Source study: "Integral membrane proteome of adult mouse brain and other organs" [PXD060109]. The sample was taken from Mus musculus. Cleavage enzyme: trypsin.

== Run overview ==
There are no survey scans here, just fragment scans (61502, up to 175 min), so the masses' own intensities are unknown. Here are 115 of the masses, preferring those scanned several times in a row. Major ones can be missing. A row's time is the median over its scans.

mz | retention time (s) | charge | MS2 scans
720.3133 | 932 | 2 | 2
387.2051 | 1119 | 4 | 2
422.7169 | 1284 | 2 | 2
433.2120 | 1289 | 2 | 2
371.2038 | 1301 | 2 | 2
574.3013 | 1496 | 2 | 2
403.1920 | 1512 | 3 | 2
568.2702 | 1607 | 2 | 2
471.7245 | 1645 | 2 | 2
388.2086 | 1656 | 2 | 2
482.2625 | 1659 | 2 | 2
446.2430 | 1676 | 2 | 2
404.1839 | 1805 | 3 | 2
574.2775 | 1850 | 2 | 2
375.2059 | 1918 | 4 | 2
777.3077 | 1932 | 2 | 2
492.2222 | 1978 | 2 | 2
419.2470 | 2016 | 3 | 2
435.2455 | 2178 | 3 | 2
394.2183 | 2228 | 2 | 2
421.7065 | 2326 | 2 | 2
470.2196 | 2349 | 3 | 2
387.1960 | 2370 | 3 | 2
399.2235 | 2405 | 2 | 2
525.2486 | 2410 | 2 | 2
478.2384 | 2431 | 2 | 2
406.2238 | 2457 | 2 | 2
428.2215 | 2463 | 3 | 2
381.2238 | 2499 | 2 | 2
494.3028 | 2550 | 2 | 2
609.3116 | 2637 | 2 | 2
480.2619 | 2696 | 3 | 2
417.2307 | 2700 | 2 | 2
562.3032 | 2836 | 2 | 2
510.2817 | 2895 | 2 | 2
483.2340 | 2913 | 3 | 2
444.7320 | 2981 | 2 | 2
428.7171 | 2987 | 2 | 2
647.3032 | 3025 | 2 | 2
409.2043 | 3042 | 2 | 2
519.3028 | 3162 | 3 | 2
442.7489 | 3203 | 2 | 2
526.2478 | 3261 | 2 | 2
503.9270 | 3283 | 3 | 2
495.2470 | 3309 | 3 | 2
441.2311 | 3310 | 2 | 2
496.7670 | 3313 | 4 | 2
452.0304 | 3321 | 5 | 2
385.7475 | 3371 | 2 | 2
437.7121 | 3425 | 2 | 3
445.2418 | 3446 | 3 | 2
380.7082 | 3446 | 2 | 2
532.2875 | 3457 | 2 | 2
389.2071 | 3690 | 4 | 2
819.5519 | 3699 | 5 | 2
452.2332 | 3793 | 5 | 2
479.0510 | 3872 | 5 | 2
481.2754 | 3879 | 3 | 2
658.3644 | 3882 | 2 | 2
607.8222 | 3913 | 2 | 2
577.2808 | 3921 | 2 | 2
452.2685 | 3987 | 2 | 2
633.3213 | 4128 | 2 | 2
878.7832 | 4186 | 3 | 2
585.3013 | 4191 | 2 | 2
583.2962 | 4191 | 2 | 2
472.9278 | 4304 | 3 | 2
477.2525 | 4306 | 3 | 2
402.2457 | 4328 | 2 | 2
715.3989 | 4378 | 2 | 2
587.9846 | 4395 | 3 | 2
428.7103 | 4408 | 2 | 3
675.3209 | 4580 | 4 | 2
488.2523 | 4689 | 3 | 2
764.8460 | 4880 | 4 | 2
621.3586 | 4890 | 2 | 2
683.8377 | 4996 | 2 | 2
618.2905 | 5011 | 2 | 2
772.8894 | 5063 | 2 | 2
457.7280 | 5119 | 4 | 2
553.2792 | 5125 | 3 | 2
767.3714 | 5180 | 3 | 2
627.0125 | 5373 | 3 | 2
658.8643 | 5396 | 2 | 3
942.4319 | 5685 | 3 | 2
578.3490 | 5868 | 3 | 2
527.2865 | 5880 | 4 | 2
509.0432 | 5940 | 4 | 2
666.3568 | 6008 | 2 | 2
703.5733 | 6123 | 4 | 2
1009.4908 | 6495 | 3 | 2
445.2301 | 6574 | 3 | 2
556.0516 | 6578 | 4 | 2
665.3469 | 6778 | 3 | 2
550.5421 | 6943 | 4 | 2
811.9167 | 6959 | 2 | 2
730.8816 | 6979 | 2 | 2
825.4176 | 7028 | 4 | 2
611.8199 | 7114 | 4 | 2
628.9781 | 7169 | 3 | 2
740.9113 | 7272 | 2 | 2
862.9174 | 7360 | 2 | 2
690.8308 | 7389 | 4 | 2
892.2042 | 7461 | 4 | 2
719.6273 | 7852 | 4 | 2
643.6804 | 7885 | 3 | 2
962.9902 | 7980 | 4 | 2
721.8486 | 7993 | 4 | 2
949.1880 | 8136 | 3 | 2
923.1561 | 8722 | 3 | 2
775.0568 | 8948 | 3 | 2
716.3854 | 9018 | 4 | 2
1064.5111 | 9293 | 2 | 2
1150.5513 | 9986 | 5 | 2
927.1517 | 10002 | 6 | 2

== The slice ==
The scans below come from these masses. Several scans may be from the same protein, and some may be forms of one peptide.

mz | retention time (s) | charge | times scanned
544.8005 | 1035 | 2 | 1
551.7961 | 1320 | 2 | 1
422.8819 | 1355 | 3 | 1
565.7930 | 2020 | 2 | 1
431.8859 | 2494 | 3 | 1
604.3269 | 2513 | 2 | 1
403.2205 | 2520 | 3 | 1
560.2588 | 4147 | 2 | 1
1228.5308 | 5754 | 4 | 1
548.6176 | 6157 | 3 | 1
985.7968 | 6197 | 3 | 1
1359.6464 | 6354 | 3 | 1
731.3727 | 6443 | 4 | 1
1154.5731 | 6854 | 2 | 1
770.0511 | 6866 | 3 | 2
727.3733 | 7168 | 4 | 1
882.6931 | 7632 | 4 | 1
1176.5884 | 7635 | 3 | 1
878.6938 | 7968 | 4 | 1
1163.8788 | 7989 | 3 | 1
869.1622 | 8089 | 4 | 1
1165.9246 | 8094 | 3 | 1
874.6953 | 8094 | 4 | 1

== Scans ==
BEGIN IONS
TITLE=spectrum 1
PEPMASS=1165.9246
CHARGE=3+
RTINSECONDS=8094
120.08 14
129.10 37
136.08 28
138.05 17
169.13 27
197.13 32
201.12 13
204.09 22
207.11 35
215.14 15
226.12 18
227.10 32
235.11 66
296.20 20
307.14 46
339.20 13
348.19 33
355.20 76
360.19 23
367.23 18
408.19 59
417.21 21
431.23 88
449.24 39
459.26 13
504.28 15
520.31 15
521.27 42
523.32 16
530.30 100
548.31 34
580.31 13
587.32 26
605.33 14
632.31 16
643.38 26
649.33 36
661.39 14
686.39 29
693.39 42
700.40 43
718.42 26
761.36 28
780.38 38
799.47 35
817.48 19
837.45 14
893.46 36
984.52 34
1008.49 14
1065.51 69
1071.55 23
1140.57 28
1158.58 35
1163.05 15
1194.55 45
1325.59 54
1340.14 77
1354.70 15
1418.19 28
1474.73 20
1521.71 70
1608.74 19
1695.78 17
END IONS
Suggested sequence: AYLTVLGVPEKPQISGFSSPVMEGDLMQLTC[Carbamidomethyl]K - 99%
Fragment matches: immonium F = 120.08, y1-H2O = 129.10, immonium Y = 136.08, internal VP-CO = 169.13, internal VP = 197.13, internal TV = 201.12, a2 = 207.11, internal LT = 215.14, internal PQ = 226.12, internal PE = 227.10, b2 = 235.11, y2 = 307.14, internal PQI = 339.20, b3 = 348.19, internal PEK = 355.20, internal LGVP = 367.23, y3 = 408.19, b4-H2O = 431.23, b4 = 449.24, a5 = 520.31, y4 = 521.27, b5-H2O = 530.30, b5 = 548.31, internal PEKPQ = 580.31, y5-NH3 = 632.31, b6-H2O = 643.38, y5 = 649.33, b6 = 661.39, internal PEKPQI = 693.39, b7-H2O = 700.40, b7 = 718.42, y13++ = 761.36, b8-H2O = 799.47, b8 = 817.48, y7 = 893.46, y8 = 1008.49, y9 = 1065.51, y21++ = 1163.05, y10 = 1194.55, y11 = 1325.59, y24++ = 1340.14, y26++ = 1418.19, y27++ = 1474.73, y13 = 1521.71, y14 = 1608.74, y15 = 1695.78

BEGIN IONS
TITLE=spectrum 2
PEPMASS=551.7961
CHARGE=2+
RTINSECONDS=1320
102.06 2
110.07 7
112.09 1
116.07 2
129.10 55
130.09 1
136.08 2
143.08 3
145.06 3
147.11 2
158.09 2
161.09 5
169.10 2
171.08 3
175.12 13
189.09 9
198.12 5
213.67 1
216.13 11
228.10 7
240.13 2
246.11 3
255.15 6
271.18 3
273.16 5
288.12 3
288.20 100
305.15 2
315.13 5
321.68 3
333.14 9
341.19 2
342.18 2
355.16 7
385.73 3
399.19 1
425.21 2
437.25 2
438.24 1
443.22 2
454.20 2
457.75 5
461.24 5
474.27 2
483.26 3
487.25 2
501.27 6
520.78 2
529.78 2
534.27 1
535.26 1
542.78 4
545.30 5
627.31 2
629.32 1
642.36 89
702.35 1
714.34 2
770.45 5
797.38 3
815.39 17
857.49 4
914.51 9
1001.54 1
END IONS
Suggested sequence: TSGSKPAADIR - 99%
Fragment matches: immonium R-NH3 = 112.09, internal AA = 143.08, internal SG = 145.06, y1-NH3 = 158.09, a2 = 161.09, internal PA = 169.10, b2-H2O = 171.08, y1 = 175.12, b2 = 189.09, internal SK-H2O = 198.12, internal SK = 216.13, b3-H2O = 228.10, internal PAA = 240.13, b3 = 246.11, y2-NH3 = 271.18, y5++ = 273.16, y2 = 288.20, a4 = 305.15, b4-H2O = 315.13, y6++ = 321.68, b4 = 333.14, internal PAAD = 355.16, y7++ = 385.73, b9-H2O++ = 399.19, b5-H2O = 443.22, y9++ = 457.75, b5 = 461.24, y4 = 474.27, y10++ = 501.27, y5 = 545.30, y6 = 642.36, y7 = 770.45, b9-H2O = 797.38, b9 = 815.39, y8 = 857.49, y9 = 914.51, y10 = 1001.54

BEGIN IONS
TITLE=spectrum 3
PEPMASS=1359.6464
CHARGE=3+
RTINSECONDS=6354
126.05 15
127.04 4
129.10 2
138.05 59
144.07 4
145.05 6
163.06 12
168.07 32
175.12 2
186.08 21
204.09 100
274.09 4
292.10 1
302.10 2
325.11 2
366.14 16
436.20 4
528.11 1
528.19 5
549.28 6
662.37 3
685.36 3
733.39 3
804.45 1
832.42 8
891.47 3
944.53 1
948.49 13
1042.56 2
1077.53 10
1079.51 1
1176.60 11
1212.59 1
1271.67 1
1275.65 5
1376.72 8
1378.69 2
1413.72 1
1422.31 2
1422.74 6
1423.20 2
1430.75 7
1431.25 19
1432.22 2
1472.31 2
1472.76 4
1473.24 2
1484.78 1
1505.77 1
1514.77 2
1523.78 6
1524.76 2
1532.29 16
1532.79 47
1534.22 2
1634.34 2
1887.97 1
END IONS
Suggested sequence: VKGSQGQFPLTQNVTVVEGGTAILTC[Carbamidomethyl]R, glycosylated (about 1216 Da of glycan, composition uncertain) - 90%
Fragment matches: ox HexNAc fragment = 138.05, ox HexNAc fragment = 144.07, ox HexNAc-2H2O = 168.07, y1 = 175.12, ox HexNAc-H2O = 186.08, ox HexNAc = 204.09, ox HexHexNAc = 366.14, y3 = 436.20, ox Hex2HexNAc = 528.19, y4 = 549.28, y5 = 662.37, b7 = 685.36, y6 = 733.39, b8 = 832.42, y8 = 891.47, y9 = 948.49, b10 = 1042.56, y10 = 1077.53, y11 = 1176.60, b12 = 1271.67, y12 = 1275.65, y13 = 1376.72, Y0++ = 1430.75, Y0++ isotope = 1431.25, b14 = 1484.78, Y1++ = 1532.29, Y1++ isotope = 1532.79

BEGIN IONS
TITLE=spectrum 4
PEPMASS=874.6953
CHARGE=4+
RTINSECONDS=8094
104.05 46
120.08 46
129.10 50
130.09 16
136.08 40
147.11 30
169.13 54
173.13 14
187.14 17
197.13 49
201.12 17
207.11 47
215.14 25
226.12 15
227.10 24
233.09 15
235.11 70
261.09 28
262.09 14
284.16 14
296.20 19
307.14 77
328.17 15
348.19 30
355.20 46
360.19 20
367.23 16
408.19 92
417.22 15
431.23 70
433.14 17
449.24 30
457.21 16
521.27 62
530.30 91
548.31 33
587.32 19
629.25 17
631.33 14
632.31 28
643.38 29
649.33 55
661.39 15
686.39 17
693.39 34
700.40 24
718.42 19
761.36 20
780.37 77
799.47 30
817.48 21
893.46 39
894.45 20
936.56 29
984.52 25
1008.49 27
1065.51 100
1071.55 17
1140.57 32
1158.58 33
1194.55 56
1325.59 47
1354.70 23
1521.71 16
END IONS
Same neutral mass as scan 1, at another charge and at about the same time. The peaks in common include that scan's y5, y7, y8, y9, y10, y11, y13 and y13++.
Suggested sequence: AYLTVLGVPEKPQISGFSSPVMEGDLMQLTC[Carbamidomethyl]K - 99%
Fragment matches: immonium M = 104.05, immonium F = 120.08, y1-H2O = 129.10, y1-NH3 = 130.09, immonium Y = 136.08, y1 = 147.11, internal VP-CO = 169.13, internal TV-CO = 173.13, internal LT-CO = 187.14, internal VP = 197.13, internal TV = 201.12, a2 = 207.11, internal LT = 215.14, internal PQ = 226.12, internal PE = 227.10, internal ME-CO = 233.09, b2 = 235.11, internal ME = 261.09, internal TC[Carbamidomethyl] = 262.09, internal SPV = 284.16, y2 = 307.14, internal PVM = 328.17, b3 = 348.19, internal PEK = 355.20, internal LGVP = 367.23, y3 = 408.19, b4-H2O = 431.23, internal MEGD = 433.14, b4 = 449.24, internal PVME = 457.21, y4 = 521.27, b5-H2O = 530.30, b5 = 548.31, internal PVMEGD = 629.25, y5-NH3 = 632.31, b6-H2O = 643.38, y5 = 649.33, b6 = 661.39, internal PEKPQI = 693.39, b7-H2O = 700.40, b7 = 718.42, y13++ = 761.36, y6 = 780.37, b8-H2O = 799.47, b8 = 817.48, y7 = 893.46, y8 = 1008.49, y9 = 1065.51, y10 = 1194.55, y11 = 1325.59, y13 = 1521.71

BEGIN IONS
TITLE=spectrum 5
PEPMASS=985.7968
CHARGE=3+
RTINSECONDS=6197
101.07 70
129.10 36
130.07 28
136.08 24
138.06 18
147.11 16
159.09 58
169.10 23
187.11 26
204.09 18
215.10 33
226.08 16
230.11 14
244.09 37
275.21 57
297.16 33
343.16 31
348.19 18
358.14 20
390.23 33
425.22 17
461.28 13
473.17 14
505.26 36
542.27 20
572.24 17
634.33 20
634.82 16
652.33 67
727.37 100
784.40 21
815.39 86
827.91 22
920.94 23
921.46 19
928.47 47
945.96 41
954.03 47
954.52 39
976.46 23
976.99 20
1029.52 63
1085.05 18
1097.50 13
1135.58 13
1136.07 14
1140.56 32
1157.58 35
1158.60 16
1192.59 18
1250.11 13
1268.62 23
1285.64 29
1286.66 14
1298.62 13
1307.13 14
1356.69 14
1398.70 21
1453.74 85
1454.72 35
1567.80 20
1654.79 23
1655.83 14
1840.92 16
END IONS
Suggested sequence: VDQNDNTSLQWSNPAQQTLYFDDKK - 99%
Fragment matches: immonium Q = 101.07, y1-H2O = 129.10, immonium Y = 136.08, y1 = 147.11, immonium W = 159.09, internal PA = 169.10, a2 = 187.11, b2 = 215.10, internal QT = 230.11, internal DQ = 244.09, y2 = 275.21, internal PAQ = 297.16, b3 = 343.16, internal DQN = 358.14, y3 = 390.23, internal DQND = 473.17, y4 = 505.26, b5 = 572.24, y5-H2O = 634.33, y10-NH3++ = 634.82, y5 = 652.33, y12++ = 727.37, y13++ = 784.40, y6 = 815.39, y14++ = 827.91, y15++ = 920.94, y7 = 928.47, y16-NH3++ = 976.46, y8 = 1029.52, y18++ = 1085.05, b10-H2O = 1097.50, y9-NH3 = 1140.56, y9 = 1157.58, y20++ = 1192.59, y21++ = 1250.11, y10-NH3 = 1268.62, y10 = 1285.64, y22-NH3++ = 1298.62, y22++ = 1307.13, y11 = 1356.69, y12 = 1453.74, y13 = 1567.80, y14 = 1654.79, y15 = 1840.92

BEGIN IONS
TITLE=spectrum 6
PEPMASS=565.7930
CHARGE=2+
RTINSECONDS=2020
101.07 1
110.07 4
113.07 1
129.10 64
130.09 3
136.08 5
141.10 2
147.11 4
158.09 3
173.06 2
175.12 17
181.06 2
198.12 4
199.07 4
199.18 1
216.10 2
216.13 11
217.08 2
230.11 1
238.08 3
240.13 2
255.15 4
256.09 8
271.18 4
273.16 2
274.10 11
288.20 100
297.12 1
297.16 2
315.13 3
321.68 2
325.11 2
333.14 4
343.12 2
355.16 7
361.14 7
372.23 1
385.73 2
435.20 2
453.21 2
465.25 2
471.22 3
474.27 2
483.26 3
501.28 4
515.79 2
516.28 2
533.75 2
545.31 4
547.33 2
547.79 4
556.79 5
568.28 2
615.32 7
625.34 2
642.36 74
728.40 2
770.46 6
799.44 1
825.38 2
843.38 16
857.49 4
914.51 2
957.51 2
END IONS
Compared with scan 2, the neutral mass is about 27.99 Da heavier. Recurring here: that scan's y4, y5, y5++, y6, y6++, y7++, y8 and y9. Shifted by that mass: scan 2's b2 to 217.08, b3 to 274.10, b4 to 361.14, b9 to 843.38.
Suggested sequence: [Formyl]-TSGSKPAADIR - 85%; alternatively other - 15%
Fragment matches: y1-NH3 = 158.09, y1 = 175.12, internal SK-H2O = 198.12, b2-H2O = 199.07, internal SK = 216.13, b2 = 217.08, internal PAA = 240.13, b3-H2O = 256.09, y2-NH3 = 271.18, y5++ = 273.16, b3 = 274.10, y2 = 288.20, y6++ = 321.68, a4 = 333.14, b4-H2O = 343.12, internal PAAD = 355.16, b4 = 361.14, y7++ = 385.73, b5-H2O = 471.22, y4 = 474.27, y5 = 545.31, prec-H2O++ = 556.79, b6-H2O = 568.28, y6-NH3 = 625.34, y6 = 642.36, b9 = 843.38, y8 = 857.49, y9 = 914.51

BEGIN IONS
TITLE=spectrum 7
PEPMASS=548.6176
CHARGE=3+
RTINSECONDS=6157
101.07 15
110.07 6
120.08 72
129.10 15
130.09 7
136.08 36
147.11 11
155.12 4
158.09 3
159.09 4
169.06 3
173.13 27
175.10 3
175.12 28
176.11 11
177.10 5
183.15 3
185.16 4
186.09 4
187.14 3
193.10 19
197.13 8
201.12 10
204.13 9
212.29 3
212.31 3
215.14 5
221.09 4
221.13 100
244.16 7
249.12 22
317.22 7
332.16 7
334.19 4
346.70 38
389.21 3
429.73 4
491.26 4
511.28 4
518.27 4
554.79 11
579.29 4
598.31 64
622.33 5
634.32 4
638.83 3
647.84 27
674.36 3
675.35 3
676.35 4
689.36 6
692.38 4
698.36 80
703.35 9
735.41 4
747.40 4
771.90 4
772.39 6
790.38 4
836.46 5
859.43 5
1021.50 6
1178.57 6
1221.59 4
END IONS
Suggested sequence: TFTVSSTLDFRVDR - 99%
Fragment matches: immonium F = 120.08, y1-NH3 = 158.09, internal TV-CO = 173.13, y1 = 175.12, internal TL-CO = 187.14, internal TL-H2O = 197.13, internal TV = 201.12, internal TL = 215.14, a2 = 221.13, b2 = 249.12, b3-H2O = 332.16, y5++ = 346.70, y3 = 389.21, y8++ = 511.28, internal DFRV = 518.27, y9++ = 554.79, y10++ = 598.31, y11-H2O++ = 638.83, y11++ = 647.84, y5-H2O = 674.36, y5-NH3 = 675.35, y12-H2O++ = 689.36, y5 = 692.38, y12++ = 698.36, y13++ = 771.90, y6-NH3 = 790.38, y10-NH3 = 1178.57

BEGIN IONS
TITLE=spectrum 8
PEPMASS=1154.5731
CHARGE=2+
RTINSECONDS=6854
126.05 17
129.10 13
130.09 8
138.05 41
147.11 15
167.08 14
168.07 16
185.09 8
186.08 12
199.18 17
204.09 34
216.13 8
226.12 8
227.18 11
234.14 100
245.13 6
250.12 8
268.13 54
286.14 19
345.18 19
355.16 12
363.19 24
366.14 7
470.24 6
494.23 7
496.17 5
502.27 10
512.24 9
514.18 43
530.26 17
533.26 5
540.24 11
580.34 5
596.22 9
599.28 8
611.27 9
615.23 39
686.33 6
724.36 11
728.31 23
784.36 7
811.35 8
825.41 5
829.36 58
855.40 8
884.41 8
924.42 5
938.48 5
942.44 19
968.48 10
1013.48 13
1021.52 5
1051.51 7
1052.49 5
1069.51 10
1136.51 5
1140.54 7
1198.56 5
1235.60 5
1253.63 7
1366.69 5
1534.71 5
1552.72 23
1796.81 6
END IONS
Suggested sequence: IIPSTPFPQEGQALTLTC[Trioxidation]ESK - 90%
Fragment matches: y1-H2O = 129.10, y1-NH3 = 130.09, y1 = 147.11, internal PS-H2O = 167.08, internal PS = 185.09, a2 = 199.18, y2-H2O = 216.13, internal PQ = 226.12, b2 = 227.18, y2 = 234.14, internal PF = 245.13, internal PST-H2O = 268.13, internal PST = 286.14, y3-H2O = 345.18, internal PQE = 355.16, y3 = 363.19, internal PFPQ = 470.24, y4-H2O = 496.17, y4 = 514.18, internal PSTPF = 530.26, internal PQEGQ = 540.24, internal PFPQE = 599.28, internal PQEGQA = 611.27, y5 = 615.23, y6 = 728.31, y7-H2O = 811.35, y7 = 829.36, y8 = 942.44, y9 = 1013.48, y11 = 1198.56, b13 = 1366.69, y14-H2O = 1534.71, y14 = 1552.72

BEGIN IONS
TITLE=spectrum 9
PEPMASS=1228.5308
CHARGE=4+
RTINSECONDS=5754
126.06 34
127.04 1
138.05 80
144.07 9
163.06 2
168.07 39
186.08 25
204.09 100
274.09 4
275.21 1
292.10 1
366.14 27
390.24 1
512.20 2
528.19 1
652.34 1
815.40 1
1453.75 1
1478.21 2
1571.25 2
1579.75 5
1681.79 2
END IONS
Suggested sequence: VDQNDNTSLQWSNPAQQTLYFDDKK, glycosylated (about 1956 Da of glycan, composition uncertain) - 90%
Fragment matches: ox HexNAc fragment = 138.05, ox HexNAc fragment = 144.07, ox HexNAc-2H2O = 168.07, ox HexNAc-H2O = 186.08, ox HexNAc = 204.09, y2 = 275.21, ox HexHexNAc = 366.14, y3 = 390.24, ox HexHexNAcFuc = 512.20, ox Hex2HexNAc = 528.19, y5 = 652.34, y6 = 815.40, y12 = 1453.75, Y0++ = 1478.21, Y1++ = 1579.75

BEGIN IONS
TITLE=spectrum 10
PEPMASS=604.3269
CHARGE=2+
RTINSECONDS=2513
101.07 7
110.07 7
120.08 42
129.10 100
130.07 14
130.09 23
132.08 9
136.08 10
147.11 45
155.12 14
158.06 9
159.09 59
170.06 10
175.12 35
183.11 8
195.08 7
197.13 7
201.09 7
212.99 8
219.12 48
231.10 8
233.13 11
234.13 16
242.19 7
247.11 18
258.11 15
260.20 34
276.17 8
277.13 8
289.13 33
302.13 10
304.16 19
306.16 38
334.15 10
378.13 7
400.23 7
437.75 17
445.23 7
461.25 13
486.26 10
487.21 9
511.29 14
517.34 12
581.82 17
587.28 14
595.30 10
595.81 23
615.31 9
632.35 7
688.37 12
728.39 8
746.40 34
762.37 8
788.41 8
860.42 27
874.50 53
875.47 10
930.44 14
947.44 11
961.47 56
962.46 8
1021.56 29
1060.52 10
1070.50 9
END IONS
Suggested sequence: WFKNDKEIK - 99%
Fragment matches: immonium F = 120.08, y1-H2O = 129.10, y1-NH3 = 130.09, y1 = 147.11, immonium W = 159.09, y2-H2O = 242.19, y2 = 260.20, a2 = 306.16, b2 = 334.15, y7++ = 437.75, b3-NH3 = 445.23, internal DKEI = 486.26, internal NDKE = 487.21, y8++ = 511.29, y4 = 517.34, prec-NH3++ = 595.81, y6-H2O = 728.39, y6 = 746.40, y7 = 874.50, b7-H2O = 930.44, y8 = 1021.56

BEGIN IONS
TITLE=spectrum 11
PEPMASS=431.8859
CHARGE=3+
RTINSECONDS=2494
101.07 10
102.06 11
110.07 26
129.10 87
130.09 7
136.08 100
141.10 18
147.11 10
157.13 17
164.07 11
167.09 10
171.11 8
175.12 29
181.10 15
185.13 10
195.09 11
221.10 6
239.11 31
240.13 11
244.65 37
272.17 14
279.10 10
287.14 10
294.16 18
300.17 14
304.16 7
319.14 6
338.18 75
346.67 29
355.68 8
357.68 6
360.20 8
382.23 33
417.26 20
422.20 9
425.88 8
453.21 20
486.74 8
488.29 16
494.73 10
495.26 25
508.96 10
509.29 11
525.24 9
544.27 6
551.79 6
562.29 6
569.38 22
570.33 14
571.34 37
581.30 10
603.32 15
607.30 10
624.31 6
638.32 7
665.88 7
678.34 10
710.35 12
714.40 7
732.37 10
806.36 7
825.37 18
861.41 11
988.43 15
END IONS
Suggested sequence: [Formyl]-YLKEEDANRK - 85%; alternatively other - 15%
Fragment matches: immonium E = 102.06, y1-H2O = 129.10, y1-NH3 = 130.09, immonium Y = 136.08, y1 = 147.11, a1 = 164.07, y4++ = 244.65, b2-H2O = 287.14, y6-H2O++ = 357.68, y3 = 417.26, y7-H2O++ = 422.20, prec-H2O+++ = 425.88, y8-NH3++ = 486.74, y4 = 488.29, y8++ = 495.26, b4-H2O = 544.27, y9++ = 551.79, b4 = 562.29, y5 = 603.32, y6 = 732.37, b6 = 806.36, y7 = 861.41

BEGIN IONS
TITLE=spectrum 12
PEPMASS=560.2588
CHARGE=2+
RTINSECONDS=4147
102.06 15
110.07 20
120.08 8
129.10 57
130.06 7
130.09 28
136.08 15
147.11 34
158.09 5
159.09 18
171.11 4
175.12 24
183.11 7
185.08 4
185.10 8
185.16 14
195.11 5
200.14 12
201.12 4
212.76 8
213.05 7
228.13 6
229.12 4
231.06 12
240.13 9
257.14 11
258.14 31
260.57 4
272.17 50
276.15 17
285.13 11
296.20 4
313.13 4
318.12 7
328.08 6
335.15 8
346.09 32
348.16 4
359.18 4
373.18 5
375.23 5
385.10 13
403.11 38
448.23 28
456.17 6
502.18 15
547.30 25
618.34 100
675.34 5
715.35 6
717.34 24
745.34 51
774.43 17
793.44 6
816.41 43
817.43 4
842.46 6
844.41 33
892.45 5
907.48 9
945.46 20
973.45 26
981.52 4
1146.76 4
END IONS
Suggested sequence: [Formyl]-SDDGVAVIC[Carbamidomethyl]R - 80%; alternatively S[Formyl]DDGVAVIC[Carbamidomethyl]R - 5%
The fragments leave the site open.
Fragment matches (best match): y1-NH3 = 158.09, y1 = 175.12, b2-H2O = 213.05, internal GVA = 228.13, b2 = 231.06, y2-NH3 = 318.12, b3-H2O = 328.08, y2 = 335.15, b3 = 346.09, b4-H2O = 385.10, b4 = 403.11, y3 = 448.23, b5 = 502.18, y4 = 547.30, y5 = 618.34, y7 = 774.43

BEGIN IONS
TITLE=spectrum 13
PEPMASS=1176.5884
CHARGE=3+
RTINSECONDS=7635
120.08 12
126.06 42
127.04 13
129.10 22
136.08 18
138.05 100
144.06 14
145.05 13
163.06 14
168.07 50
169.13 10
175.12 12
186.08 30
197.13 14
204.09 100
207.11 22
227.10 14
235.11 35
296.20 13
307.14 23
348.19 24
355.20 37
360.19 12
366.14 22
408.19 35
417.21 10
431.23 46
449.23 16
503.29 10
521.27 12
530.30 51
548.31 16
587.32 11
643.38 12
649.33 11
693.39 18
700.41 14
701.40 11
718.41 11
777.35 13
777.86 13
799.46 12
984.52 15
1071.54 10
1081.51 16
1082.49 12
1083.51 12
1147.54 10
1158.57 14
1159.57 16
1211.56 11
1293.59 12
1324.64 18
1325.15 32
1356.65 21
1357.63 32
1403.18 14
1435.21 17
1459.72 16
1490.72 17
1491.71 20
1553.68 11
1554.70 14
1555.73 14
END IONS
Compared with scan 4, the neutral mass is about 31.99 Da heavier. Shared peaks include scan 4's b3, b4, b5, b7, y2, y3, y4 and y5. Shifted by that mass, divided by the ion's charge: that scan's y13 to 1553.68, y13++ to 777.35.
Suggested sequence: AYLTVLGVPEKPQISGFSSPVM[Oxidation]EGDLM[Oxidation]QLTC[Carbamidomethyl]K - 90%
Fragment matches: immonium F = 120.08, y1-H2O = 129.10, immonium Y = 136.08, a2 = 207.11, b2 = 235.11, y2 = 307.14, b3 = 348.19, internal PEK = 355.20, y3 = 408.19, b4-H2O = 431.23, b4 = 449.23, y4 = 521.27, b5-H2O = 530.30, b5 = 548.31, b6-H2O = 643.38, y5 = 649.33, internal PEKPQI = 693.39, b7-H2O = 700.41, b7 = 718.41, y13++ = 777.35, y13++ isotope = 777.86, b8-H2O = 799.46, y9 = 1081.51, y27++ = 1490.72, y13 = 1553.68

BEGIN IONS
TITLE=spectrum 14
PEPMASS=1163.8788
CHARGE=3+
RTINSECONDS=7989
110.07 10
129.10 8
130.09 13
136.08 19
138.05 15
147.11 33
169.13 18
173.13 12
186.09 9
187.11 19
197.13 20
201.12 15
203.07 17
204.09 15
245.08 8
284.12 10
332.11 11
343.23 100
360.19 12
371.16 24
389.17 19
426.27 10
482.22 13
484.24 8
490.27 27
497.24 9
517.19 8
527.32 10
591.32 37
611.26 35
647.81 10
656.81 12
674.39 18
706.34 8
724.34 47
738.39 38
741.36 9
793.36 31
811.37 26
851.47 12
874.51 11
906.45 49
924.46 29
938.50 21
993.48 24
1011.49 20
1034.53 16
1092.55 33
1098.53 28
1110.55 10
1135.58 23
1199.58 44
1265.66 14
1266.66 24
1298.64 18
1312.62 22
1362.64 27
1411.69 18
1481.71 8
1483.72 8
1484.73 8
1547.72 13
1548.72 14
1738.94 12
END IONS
Suggested sequence: ASWHELSISVSDVSLSDEGQYTC[Carbamidomethyl]SLFTM[Oxidation]PVK - 99%
Fragment matches: immonium H = 110.07, y1-H2O = 129.10, y1-NH3 = 130.09, immonium Y = 136.08, y1 = 147.11, internal PV-CO = 169.13, internal LS-CO = 173.13, internal SV = 187.11, internal PV = 197.13, internal LS = 201.12, internal SD = 203.07, internal DE = 245.08, internal SDE = 332.11, y3 = 343.23, y4-CH4SO = 426.27, b4 = 482.22, y4 = 490.27, b9-H2O++ = 497.24, y5-CH4SO = 527.32, y5 = 591.32, b5 = 611.26, b12-H2O++ = 647.81, b12++ = 656.81, y6-CH4SO = 674.39, b13++ = 706.34, b6 = 724.34, y6 = 738.39, b7-H2O = 793.36, b7 = 811.37, y7 = 851.47, y8-CH4SO = 874.51, b8-H2O = 906.45, b8 = 924.46, y8 = 938.50, b9-H2O = 993.48, b9 = 1011.49, y9-CH4SO = 1034.53, b10-H2O = 1092.55, y9 = 1098.53, b10 = 1110.55, y10-CH4SO = 1135.58, y10 = 1199.58, y11-CH4SO = 1298.64, b12 = 1312.62, y11 = 1362.64, b13 = 1411.69, y13-CH4SO = 1483.72, y13-CH4SO isotope = 1484.73, y13 = 1547.72, y13 isotope = 1548.72

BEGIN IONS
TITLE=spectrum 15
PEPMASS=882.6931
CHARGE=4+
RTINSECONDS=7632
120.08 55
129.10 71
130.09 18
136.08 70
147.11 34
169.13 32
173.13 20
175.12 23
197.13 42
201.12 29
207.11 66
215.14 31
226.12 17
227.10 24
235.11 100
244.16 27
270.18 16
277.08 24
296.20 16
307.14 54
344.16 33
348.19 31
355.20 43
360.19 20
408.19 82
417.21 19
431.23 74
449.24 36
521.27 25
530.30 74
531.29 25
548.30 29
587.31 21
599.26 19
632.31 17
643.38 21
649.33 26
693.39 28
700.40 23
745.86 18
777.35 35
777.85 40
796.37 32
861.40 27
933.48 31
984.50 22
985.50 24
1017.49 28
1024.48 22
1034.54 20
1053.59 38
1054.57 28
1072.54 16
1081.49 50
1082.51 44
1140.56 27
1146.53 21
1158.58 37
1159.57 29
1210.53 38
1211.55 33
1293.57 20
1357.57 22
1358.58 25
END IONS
The same neutral mass as scan 13, in a different charge state and at about the same time. The peaks in common include that scan's b4, b5, y2, y3, y4, y5, y9 and y13++.
Suggested sequence: AYLTVLGVPEKPQISGFSSPVM[Oxidation]EGDLM[Oxidation]QLTC[Carbamidomethyl]K - 90%
Fragment matches: immonium F = 120.08, y1-H2O = 129.10, y1-NH3 = 130.09, immonium Y = 136.08, y1 = 147.11, internal VP-CO = 169.13, internal TV-CO = 173.13, internal VP = 197.13, internal TV = 201.12, a2 = 207.11, internal LT = 215.14, internal PQ = 226.12, internal PE = 227.10, b2 = 235.11, internal VLG = 270.18, internal M[Oxidation]E = 277.08, y2 = 307.14, internal PVM[Oxidation] = 344.16, b3 = 348.19, internal PEK = 355.20, y3 = 408.19, b4-H2O = 431.23, b4 = 449.24, y4 = 521.27, b5-H2O = 530.30, b5 = 548.30, y5-NH3 = 632.31, b6-H2O = 643.38, y5 = 649.33, internal PEKPQI = 693.39, b7-H2O = 700.40, y13++ = 777.35, y13++ isotope = 777.85, y6 = 796.37, y8 = 1024.48, y9 = 1081.49, y10 = 1210.53, y11-CH4SO = 1293.57, y11 = 1357.57, y11 isotope = 1358.58

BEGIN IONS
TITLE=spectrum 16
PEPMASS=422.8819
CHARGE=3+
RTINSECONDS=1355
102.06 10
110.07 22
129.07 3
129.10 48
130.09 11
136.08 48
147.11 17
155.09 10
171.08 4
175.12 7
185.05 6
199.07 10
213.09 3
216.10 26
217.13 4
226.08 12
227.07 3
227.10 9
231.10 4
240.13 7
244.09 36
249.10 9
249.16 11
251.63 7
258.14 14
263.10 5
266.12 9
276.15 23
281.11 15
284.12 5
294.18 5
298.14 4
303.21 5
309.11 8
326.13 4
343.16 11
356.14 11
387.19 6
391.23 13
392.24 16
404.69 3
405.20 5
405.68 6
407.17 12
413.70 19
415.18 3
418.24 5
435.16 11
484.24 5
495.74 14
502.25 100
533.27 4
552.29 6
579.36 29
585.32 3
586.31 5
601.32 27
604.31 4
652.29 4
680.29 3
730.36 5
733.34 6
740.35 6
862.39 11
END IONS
Suggested sequence: YLKEEDAN[Deamidated]RK - 98%
Fragment matches: immonium E = 102.06, y1-H2O = 129.10, y1-NH3 = 130.09, immonium Y = 136.08, y1 = 147.11, a2 = 249.16, y2 = 303.21, y3 = 418.24, y8++ = 495.74, y9++ = 552.29, y5 = 604.31, y6 = 733.34, y7 = 862.39

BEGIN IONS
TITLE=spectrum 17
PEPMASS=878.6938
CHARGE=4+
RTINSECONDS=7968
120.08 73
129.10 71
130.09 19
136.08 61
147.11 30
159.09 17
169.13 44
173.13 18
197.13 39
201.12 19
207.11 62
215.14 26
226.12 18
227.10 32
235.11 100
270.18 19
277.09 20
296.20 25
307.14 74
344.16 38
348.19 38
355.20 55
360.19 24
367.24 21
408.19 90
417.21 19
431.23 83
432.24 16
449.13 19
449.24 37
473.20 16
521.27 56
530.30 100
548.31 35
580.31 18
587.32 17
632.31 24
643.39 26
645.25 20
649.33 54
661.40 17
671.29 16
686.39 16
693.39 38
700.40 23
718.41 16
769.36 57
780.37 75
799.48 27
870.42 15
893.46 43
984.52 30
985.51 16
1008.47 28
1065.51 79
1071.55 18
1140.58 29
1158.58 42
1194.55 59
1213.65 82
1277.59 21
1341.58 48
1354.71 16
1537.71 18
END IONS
Compared with scan 15, the neutral mass is about 16.00 Da lighter. The peaks in common include scan 15's b3, b4, b5, y1, y2, y3, y4 and y5. Shifted by that mass, divided by the ion's charge: scan 15's y6 to 780.37, y9 to 1065.51, y10 to 1194.55, y11 to 1341.58, y13++ to 769.36.
Suggested sequence: AYLTVLGVPEKPQISGFSSPVM[Oxidation]EGDLMQLTC[Carbamidomethyl]K - 99%
Fragment matches: immonium F = 120.08, y1-H2O = 129.10, y1-NH3 = 130.09, immonium Y = 136.08, y1 = 147.11, internal VP-CO = 169.13, internal TV-CO = 173.13, internal VP = 197.13, internal TV = 201.12, a2 = 207.11, internal LT = 215.14, internal PQ = 226.12, internal PE = 227.10, b2 = 235.11, internal VLG = 270.18, internal M[Oxidation]E = 277.09, y2 = 307.14, internal PVM[Oxidation] = 344.16, b3 = 348.19, internal PEK = 355.20, internal LGVP = 367.24, y3 = 408.19, b4-H2O = 431.23, internal M[Oxidation]EGD = 449.13, b4 = 449.24, internal PVM[Oxidation]E = 473.20, y4 = 521.27, b5-H2O = 530.30, b5 = 548.31, internal PEKPQ = 580.31, y5-NH3 = 632.31, b6-H2O = 643.39, internal PVM[Oxidation]EGD = 645.25, y5 = 649.33, b6 = 661.40, y11++ = 671.29, internal PEKPQI = 693.39, b7-H2O = 700.40, b7 = 718.41, y13++ = 769.36, y6 = 780.37, b8-H2O = 799.48, y7 = 893.46, y9 = 1065.51, y10 = 1194.55, y11-CH4SO = 1277.59, y11 = 1341.58, y13 = 1537.71

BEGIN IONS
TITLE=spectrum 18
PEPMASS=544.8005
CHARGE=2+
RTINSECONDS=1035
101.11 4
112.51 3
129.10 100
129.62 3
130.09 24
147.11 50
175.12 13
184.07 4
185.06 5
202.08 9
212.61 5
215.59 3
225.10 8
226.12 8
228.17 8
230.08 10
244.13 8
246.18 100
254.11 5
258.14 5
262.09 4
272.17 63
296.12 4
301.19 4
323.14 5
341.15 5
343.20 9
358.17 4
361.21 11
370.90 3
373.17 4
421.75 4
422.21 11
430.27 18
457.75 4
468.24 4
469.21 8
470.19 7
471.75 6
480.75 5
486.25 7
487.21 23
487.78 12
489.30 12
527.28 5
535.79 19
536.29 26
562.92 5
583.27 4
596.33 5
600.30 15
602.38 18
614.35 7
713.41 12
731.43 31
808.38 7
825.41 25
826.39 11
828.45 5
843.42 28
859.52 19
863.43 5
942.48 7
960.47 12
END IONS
Suggested sequence: NDKEIKDVK - 99%
Fragment matches: immonium K = 101.11, y1-H2O = 129.10, y1-NH3 = 130.09, y1 = 147.11, a2 = 202.08, y2-H2O = 228.17, b2 = 230.08, internal DK = 244.13, y2 = 246.18, internal KE = 258.14, b3-NH3 = 341.15, y3-H2O = 343.20, b3 = 358.17, y3 = 361.21, internal DKE = 373.17, y7-NH3++ = 421.75, b7++ = 422.21, y7++ = 430.27, b4-H2O = 469.21, b4-NH3 = 470.19, b8++ = 471.75, internal DKEI = 486.25, b4 = 487.21, y8++ = 487.78, y4 = 489.30, prec-H2O++ = 535.79, prec-NH3++ = 536.29, b5-NH3 = 583.27, b5 = 600.30, y5 = 602.38, y6-H2O = 713.41, y6 = 731.43, b7-H2O = 825.41, b7-NH3 = 826.39, b7 = 843.42, y7 = 859.52, b8 = 942.48

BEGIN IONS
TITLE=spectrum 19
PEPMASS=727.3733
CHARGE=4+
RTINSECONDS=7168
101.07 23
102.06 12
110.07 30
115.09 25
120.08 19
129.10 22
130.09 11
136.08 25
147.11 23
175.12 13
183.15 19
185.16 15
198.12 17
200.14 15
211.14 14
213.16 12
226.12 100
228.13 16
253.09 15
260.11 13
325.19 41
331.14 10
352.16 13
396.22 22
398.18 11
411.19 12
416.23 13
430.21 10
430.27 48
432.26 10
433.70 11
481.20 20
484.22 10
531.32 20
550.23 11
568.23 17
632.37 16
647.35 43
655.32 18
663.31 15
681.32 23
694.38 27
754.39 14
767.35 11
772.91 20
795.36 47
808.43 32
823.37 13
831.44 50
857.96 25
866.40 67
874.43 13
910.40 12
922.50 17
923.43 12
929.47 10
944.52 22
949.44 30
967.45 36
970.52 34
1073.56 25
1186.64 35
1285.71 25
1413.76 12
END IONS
Suggested sequence: VDHESLNATPQVAMQVLEIHYTPSVK - 99%
Fragment matches: immonium Q = 101.07, immonium E = 102.06, immonium H = 110.07, y1-H2O = 129.10, y1-NH3 = 130.09, immonium Y = 136.08, y1 = 147.11, internal VL-CO = 185.16, internal PQ-CO = 198.12, internal LN-CO = 200.14, internal VL = 213.16, internal PQ = 226.12, internal LN = 228.13, internal DH = 253.09, internal MQ = 260.11, internal PQV = 325.19, internal AMQ = 331.14, b3 = 352.16, y10+++ = 396.22, b7++ = 398.18, y7++ = 416.23, internal QVAM = 430.21, y4 = 430.27, b8++ = 433.70, b4 = 481.20, b9++ = 484.22, y5 = 531.32, b5-H2O = 550.23, b5 = 568.23, y17+++ = 647.35, internal PQVAMQ = 655.32, b6-H2O = 663.31, b6 = 681.32, y6 = 694.38, y13++ = 772.91, b7 = 795.36, y14++ = 808.43, y7 = 831.44, y15++ = 857.96, b8 = 866.40, y8 = 944.52, b9-H2O = 949.44, b9 = 967.45, y17++ = 970.52, y9 = 1073.56, y10 = 1186.64, y11 = 1285.71, y12 = 1413.76

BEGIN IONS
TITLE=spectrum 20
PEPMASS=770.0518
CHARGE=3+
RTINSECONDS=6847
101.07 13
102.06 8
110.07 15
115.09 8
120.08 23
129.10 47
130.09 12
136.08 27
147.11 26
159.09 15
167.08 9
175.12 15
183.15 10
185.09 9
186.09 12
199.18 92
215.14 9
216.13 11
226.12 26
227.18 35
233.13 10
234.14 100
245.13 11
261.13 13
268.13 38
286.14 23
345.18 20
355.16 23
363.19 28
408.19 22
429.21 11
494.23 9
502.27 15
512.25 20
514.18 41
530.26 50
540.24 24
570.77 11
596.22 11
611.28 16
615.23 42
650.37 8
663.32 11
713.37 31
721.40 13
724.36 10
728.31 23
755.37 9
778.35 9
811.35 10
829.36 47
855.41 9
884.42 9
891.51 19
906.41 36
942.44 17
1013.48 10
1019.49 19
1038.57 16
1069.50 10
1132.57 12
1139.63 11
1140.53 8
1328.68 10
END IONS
The same neutral mass as scan 8, in a different charge state and at about the same time. The peaks in common include scan 8's y2, y3, y4, y5, y6, y7, y8 and y9.
Suggested sequence: IIPSTPFPQEGQALTLTC[Trioxidation]ESK - 90%
Fragment matches: immonium Q = 101.07, immonium E = 102.06, immonium F = 120.08, y1-H2O = 129.10, y1-NH3 = 130.09, y1 = 147.11, internal PS-H2O = 167.08, internal PS = 185.09, internal GQ = 186.09, a2 = 199.18, internal LT = 215.14, y2-H2O = 216.13, internal PQ = 226.12, b2 = 227.18, y2 = 234.14, internal PF = 245.13, internal PST-H2O = 268.13, internal PST = 286.14, y3-H2O = 345.18, internal PQE = 355.16, y3 = 363.19, y4 = 514.18, internal PSTPF = 530.26, internal PQEGQ = 540.24, internal PQEGQA = 611.28, y5 = 615.23, y6 = 728.31, y7-H2O = 811.35, y7 = 829.36, y8 = 942.44, y9 = 1013.48

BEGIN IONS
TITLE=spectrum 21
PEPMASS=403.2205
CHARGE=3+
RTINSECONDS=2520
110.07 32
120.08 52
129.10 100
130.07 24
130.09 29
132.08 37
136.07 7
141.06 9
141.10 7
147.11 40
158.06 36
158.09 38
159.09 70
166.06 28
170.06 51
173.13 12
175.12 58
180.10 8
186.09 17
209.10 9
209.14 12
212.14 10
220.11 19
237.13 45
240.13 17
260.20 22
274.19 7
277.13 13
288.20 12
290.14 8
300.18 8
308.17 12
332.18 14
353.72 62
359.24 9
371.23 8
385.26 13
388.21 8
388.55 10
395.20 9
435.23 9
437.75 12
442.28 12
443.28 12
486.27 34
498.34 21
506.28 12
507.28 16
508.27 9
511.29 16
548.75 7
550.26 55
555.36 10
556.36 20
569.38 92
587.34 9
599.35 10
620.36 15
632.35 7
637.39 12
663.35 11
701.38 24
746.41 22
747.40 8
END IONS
The same neutral mass as scan 10, at another charge and at about the same time. The peaks in common include scan 10's y1, y2, y6, y7++ and y8++.
Suggested sequence: WFKNDKEIK - 99%
Fragment matches: immonium F = 120.08, y1-H2O = 129.10, y1-NH3 = 130.09, y1 = 147.11, immonium W = 159.09, y2 = 260.20, y5-NH3++ = 308.17, y3-H2O = 371.23, y7++ = 437.75, internal KNDK = 486.27, y8++ = 511.29, y5 = 632.35, y6 = 746.41

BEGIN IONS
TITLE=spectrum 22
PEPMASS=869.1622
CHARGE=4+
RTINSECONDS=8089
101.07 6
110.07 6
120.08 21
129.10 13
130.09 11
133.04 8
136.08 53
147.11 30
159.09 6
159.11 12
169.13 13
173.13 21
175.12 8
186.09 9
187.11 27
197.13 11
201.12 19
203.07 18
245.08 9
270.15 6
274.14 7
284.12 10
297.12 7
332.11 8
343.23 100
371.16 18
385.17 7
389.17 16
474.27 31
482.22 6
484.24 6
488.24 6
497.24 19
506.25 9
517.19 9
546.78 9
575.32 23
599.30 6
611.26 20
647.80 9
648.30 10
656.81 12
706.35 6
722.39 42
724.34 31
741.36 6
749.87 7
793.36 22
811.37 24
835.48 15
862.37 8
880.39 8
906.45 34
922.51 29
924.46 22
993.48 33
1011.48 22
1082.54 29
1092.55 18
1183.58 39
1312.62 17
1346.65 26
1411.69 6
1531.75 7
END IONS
Compared with scan 14, this peptide measures about 15.99 Da lighter. Shared peaks include scan 14's b8, b9, b12, b12++, b13, b13++, y1 and y3. Moved by the same mass: that scan's y4 to 474.27, y5 to 575.32, y6 to 722.39, y7 to 835.48, y8 to 922.51.
Suggested sequence: ASWHELSISVSDVSLSDEGQYTC[Carbamidomethyl]SLFTMPVK - 99%
Fragment matches: immonium Q = 101.07, immonium H = 110.07, immonium F = 120.08, y1-H2O = 129.10, y1-NH3 = 130.09, immonium C(cam) = 133.04, immonium Y = 136.08, y1 = 147.11, immonium W = 159.09, internal SV-CO = 159.11, internal PV-CO = 169.13, internal LS-CO = 173.13, internal GQ = 186.09, internal SV = 187.11, internal PV = 197.13, internal LS = 201.12, internal SD = 203.07, internal DE = 245.08, internal SVS = 274.14, b5-H2O++ = 297.12, internal SDE = 332.11, y3 = 343.23, internal SVSD = 389.17, y4 = 474.27, b4 = 482.22, b9-H2O++ = 497.24, b9++ = 506.25, b10-H2O++ = 546.78, y5 = 575.32, b11++ = 599.30, b5 = 611.26, b12-H2O++ = 647.80, b12-H2O++ isotope = 648.30, b12++ = 656.81, b13++ = 706.35, y6 = 722.39, b6 = 724.34, b14++ = 749.87, b7-H2O = 793.36, b7 = 811.37, y7 = 835.48, b8-H2O = 906.45, y8 = 922.51, b8 = 924.46, b9-H2O = 993.48, b9 = 1011.48, y9 = 1082.54, b10-H2O = 1092.55, y10 = 1183.58, b12 = 1312.62, y11 = 1346.65, b13 = 1411.69, y13 = 1531.75

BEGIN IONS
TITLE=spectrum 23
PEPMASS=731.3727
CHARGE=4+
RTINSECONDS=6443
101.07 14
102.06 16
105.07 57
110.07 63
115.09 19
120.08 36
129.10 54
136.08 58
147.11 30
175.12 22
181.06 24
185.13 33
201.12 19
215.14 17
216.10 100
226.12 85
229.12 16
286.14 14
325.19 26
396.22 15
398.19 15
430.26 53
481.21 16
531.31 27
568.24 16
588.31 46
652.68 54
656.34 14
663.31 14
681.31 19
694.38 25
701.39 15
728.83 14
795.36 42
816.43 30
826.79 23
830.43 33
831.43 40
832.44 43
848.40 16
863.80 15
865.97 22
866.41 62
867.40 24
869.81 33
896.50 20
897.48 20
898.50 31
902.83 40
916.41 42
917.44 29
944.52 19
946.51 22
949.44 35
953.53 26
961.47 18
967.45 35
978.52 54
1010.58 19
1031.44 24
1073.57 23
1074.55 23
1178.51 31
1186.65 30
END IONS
Compared with scan 19, the neutral mass is about 16.00 Da heavier. The peaks in common include scan 19's y4, y5, y6, y7, y8, y9, y10 and y10+++. Moved by the same mass, divided by the ion's charge: that scan's y14++ to 816.43, y15++ to 865.97, y17++ to 978.52, y17+++ to 652.68.
Suggested sequence: VDHESLNATPQVAM[Oxidation]QVLEIHYTPSVK - 99%
Fragment matches: immonium Q = 101.07, immonium E = 102.06, immonium H = 110.07, y1-H2O = 129.10, immonium Y = 136.08, y1 = 147.11, internal SL = 201.12, internal PQ = 226.12, internal TPS = 286.14, internal PQV = 325.19, y10+++ = 396.22, b7++ = 398.19, y4 = 430.26, b4 = 481.21, y5 = 531.31, b5 = 568.24, y17+++ = 652.68, b6-H2O = 663.31, b6 = 681.31, y6 = 694.38, b7 = 795.36, y14++ = 816.43, y7 = 831.43, b8-H2O = 848.40, y15++ = 865.97, b8 = 866.41, y8 = 944.52, b9-H2O = 949.44, b9 = 967.45, y17++ = 978.52, y9 = 1073.57, y10 = 1186.65

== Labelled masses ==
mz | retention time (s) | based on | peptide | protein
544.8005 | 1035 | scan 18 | NDKEIKDVK | Cadm2
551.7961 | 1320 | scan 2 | TSGSKPAADIR | Cadm2
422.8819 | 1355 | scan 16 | YLKEEDAN[Deamidated]RK | Cadm2
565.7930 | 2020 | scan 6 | [Formyl]-TSGSKPAADIR | Cadm2
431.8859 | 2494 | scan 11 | [Formyl]-YLKEEDANRK | Cadm2
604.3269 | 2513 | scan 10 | WFKNDKEIK | Cadm2
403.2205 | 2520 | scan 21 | WFKNDKEIK | Cadm2
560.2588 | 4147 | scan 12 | [Formyl]-SDDGVAVIC[Carbamidomethyl]R (site uncertain) | Cadm2
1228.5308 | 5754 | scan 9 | VDQNDNTSLQWSNPAQQTLYFDDKK carrying about 1956 Da of N-glycan of unsettled composition | Cadm2
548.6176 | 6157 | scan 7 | TFTVSSTLDFRVDR | Cadm2
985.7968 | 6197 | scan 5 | VDQNDNTSLQWSNPAQQTLYFDDKK | Cadm2
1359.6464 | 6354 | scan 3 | VKGSQGQFPLTQNVTVVEGGTAILTC[Carbamidomethyl]R plus an N-glycan near 1216 Da; its composition is open | a variant or close relative of Cadm2
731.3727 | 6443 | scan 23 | VDHESLNATPQVAM[Oxidation]QVLEIHYTPSVK | Cadm2
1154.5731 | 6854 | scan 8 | IIPSTPFPQEGQALTLTC[Trioxidation]ESK | Cadm2
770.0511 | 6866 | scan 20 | IIPSTPFPQEGQALTLTC[Trioxidation]ESK | Cadm2
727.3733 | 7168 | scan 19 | VDHESLNATPQVAMQVLEIHYTPSVK | Cadm2
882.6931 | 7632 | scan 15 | AYLTVLGVPEKPQISGFSSPVM[Oxidation]EGDLM[Oxidation]QLTC[Carbamidomethyl]K | Cadm2
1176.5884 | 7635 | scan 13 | AYLTVLGVPEKPQISGFSSPVM[Oxidation]EGDLM[Oxidation]QLTC[Carbamidomethyl]K | Cadm2
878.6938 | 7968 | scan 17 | AYLTVLGVPEKPQISGFSSPVM[Oxidation]EGDLMQLTC[Carbamidomethyl]K | Cadm2
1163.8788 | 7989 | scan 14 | ASWHELSISVSDVSLSDEGQYTC[Carbamidomethyl]SLFTM[Oxidation]PVK | Cadm2
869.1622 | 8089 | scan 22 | ASWHELSISVSDVSLSDEGQYTC[Carbamidomethyl]SLFTMPVK | Cadm2
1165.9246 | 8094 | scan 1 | AYLTVLGVPEKPQISGFSSPVMEGDLMQLTC[Carbamidomethyl]K | Cadm2
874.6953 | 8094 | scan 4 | AYLTVLGVPEKPQISGFSSPVMEGDLMQLTC[Carbamidomethyl]K | Cadm2

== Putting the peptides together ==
- Scans 1, 2, 3, 4, 5, 6, 7, 8, 9, 10, 11, 12, 13, 14, 15, 16, 17, 18, 19, 20, 21, 22 and 23: 12 peptides of Cell adhesion molecule 2 (Cadm2, Q8BLQ9) or of its close relatives.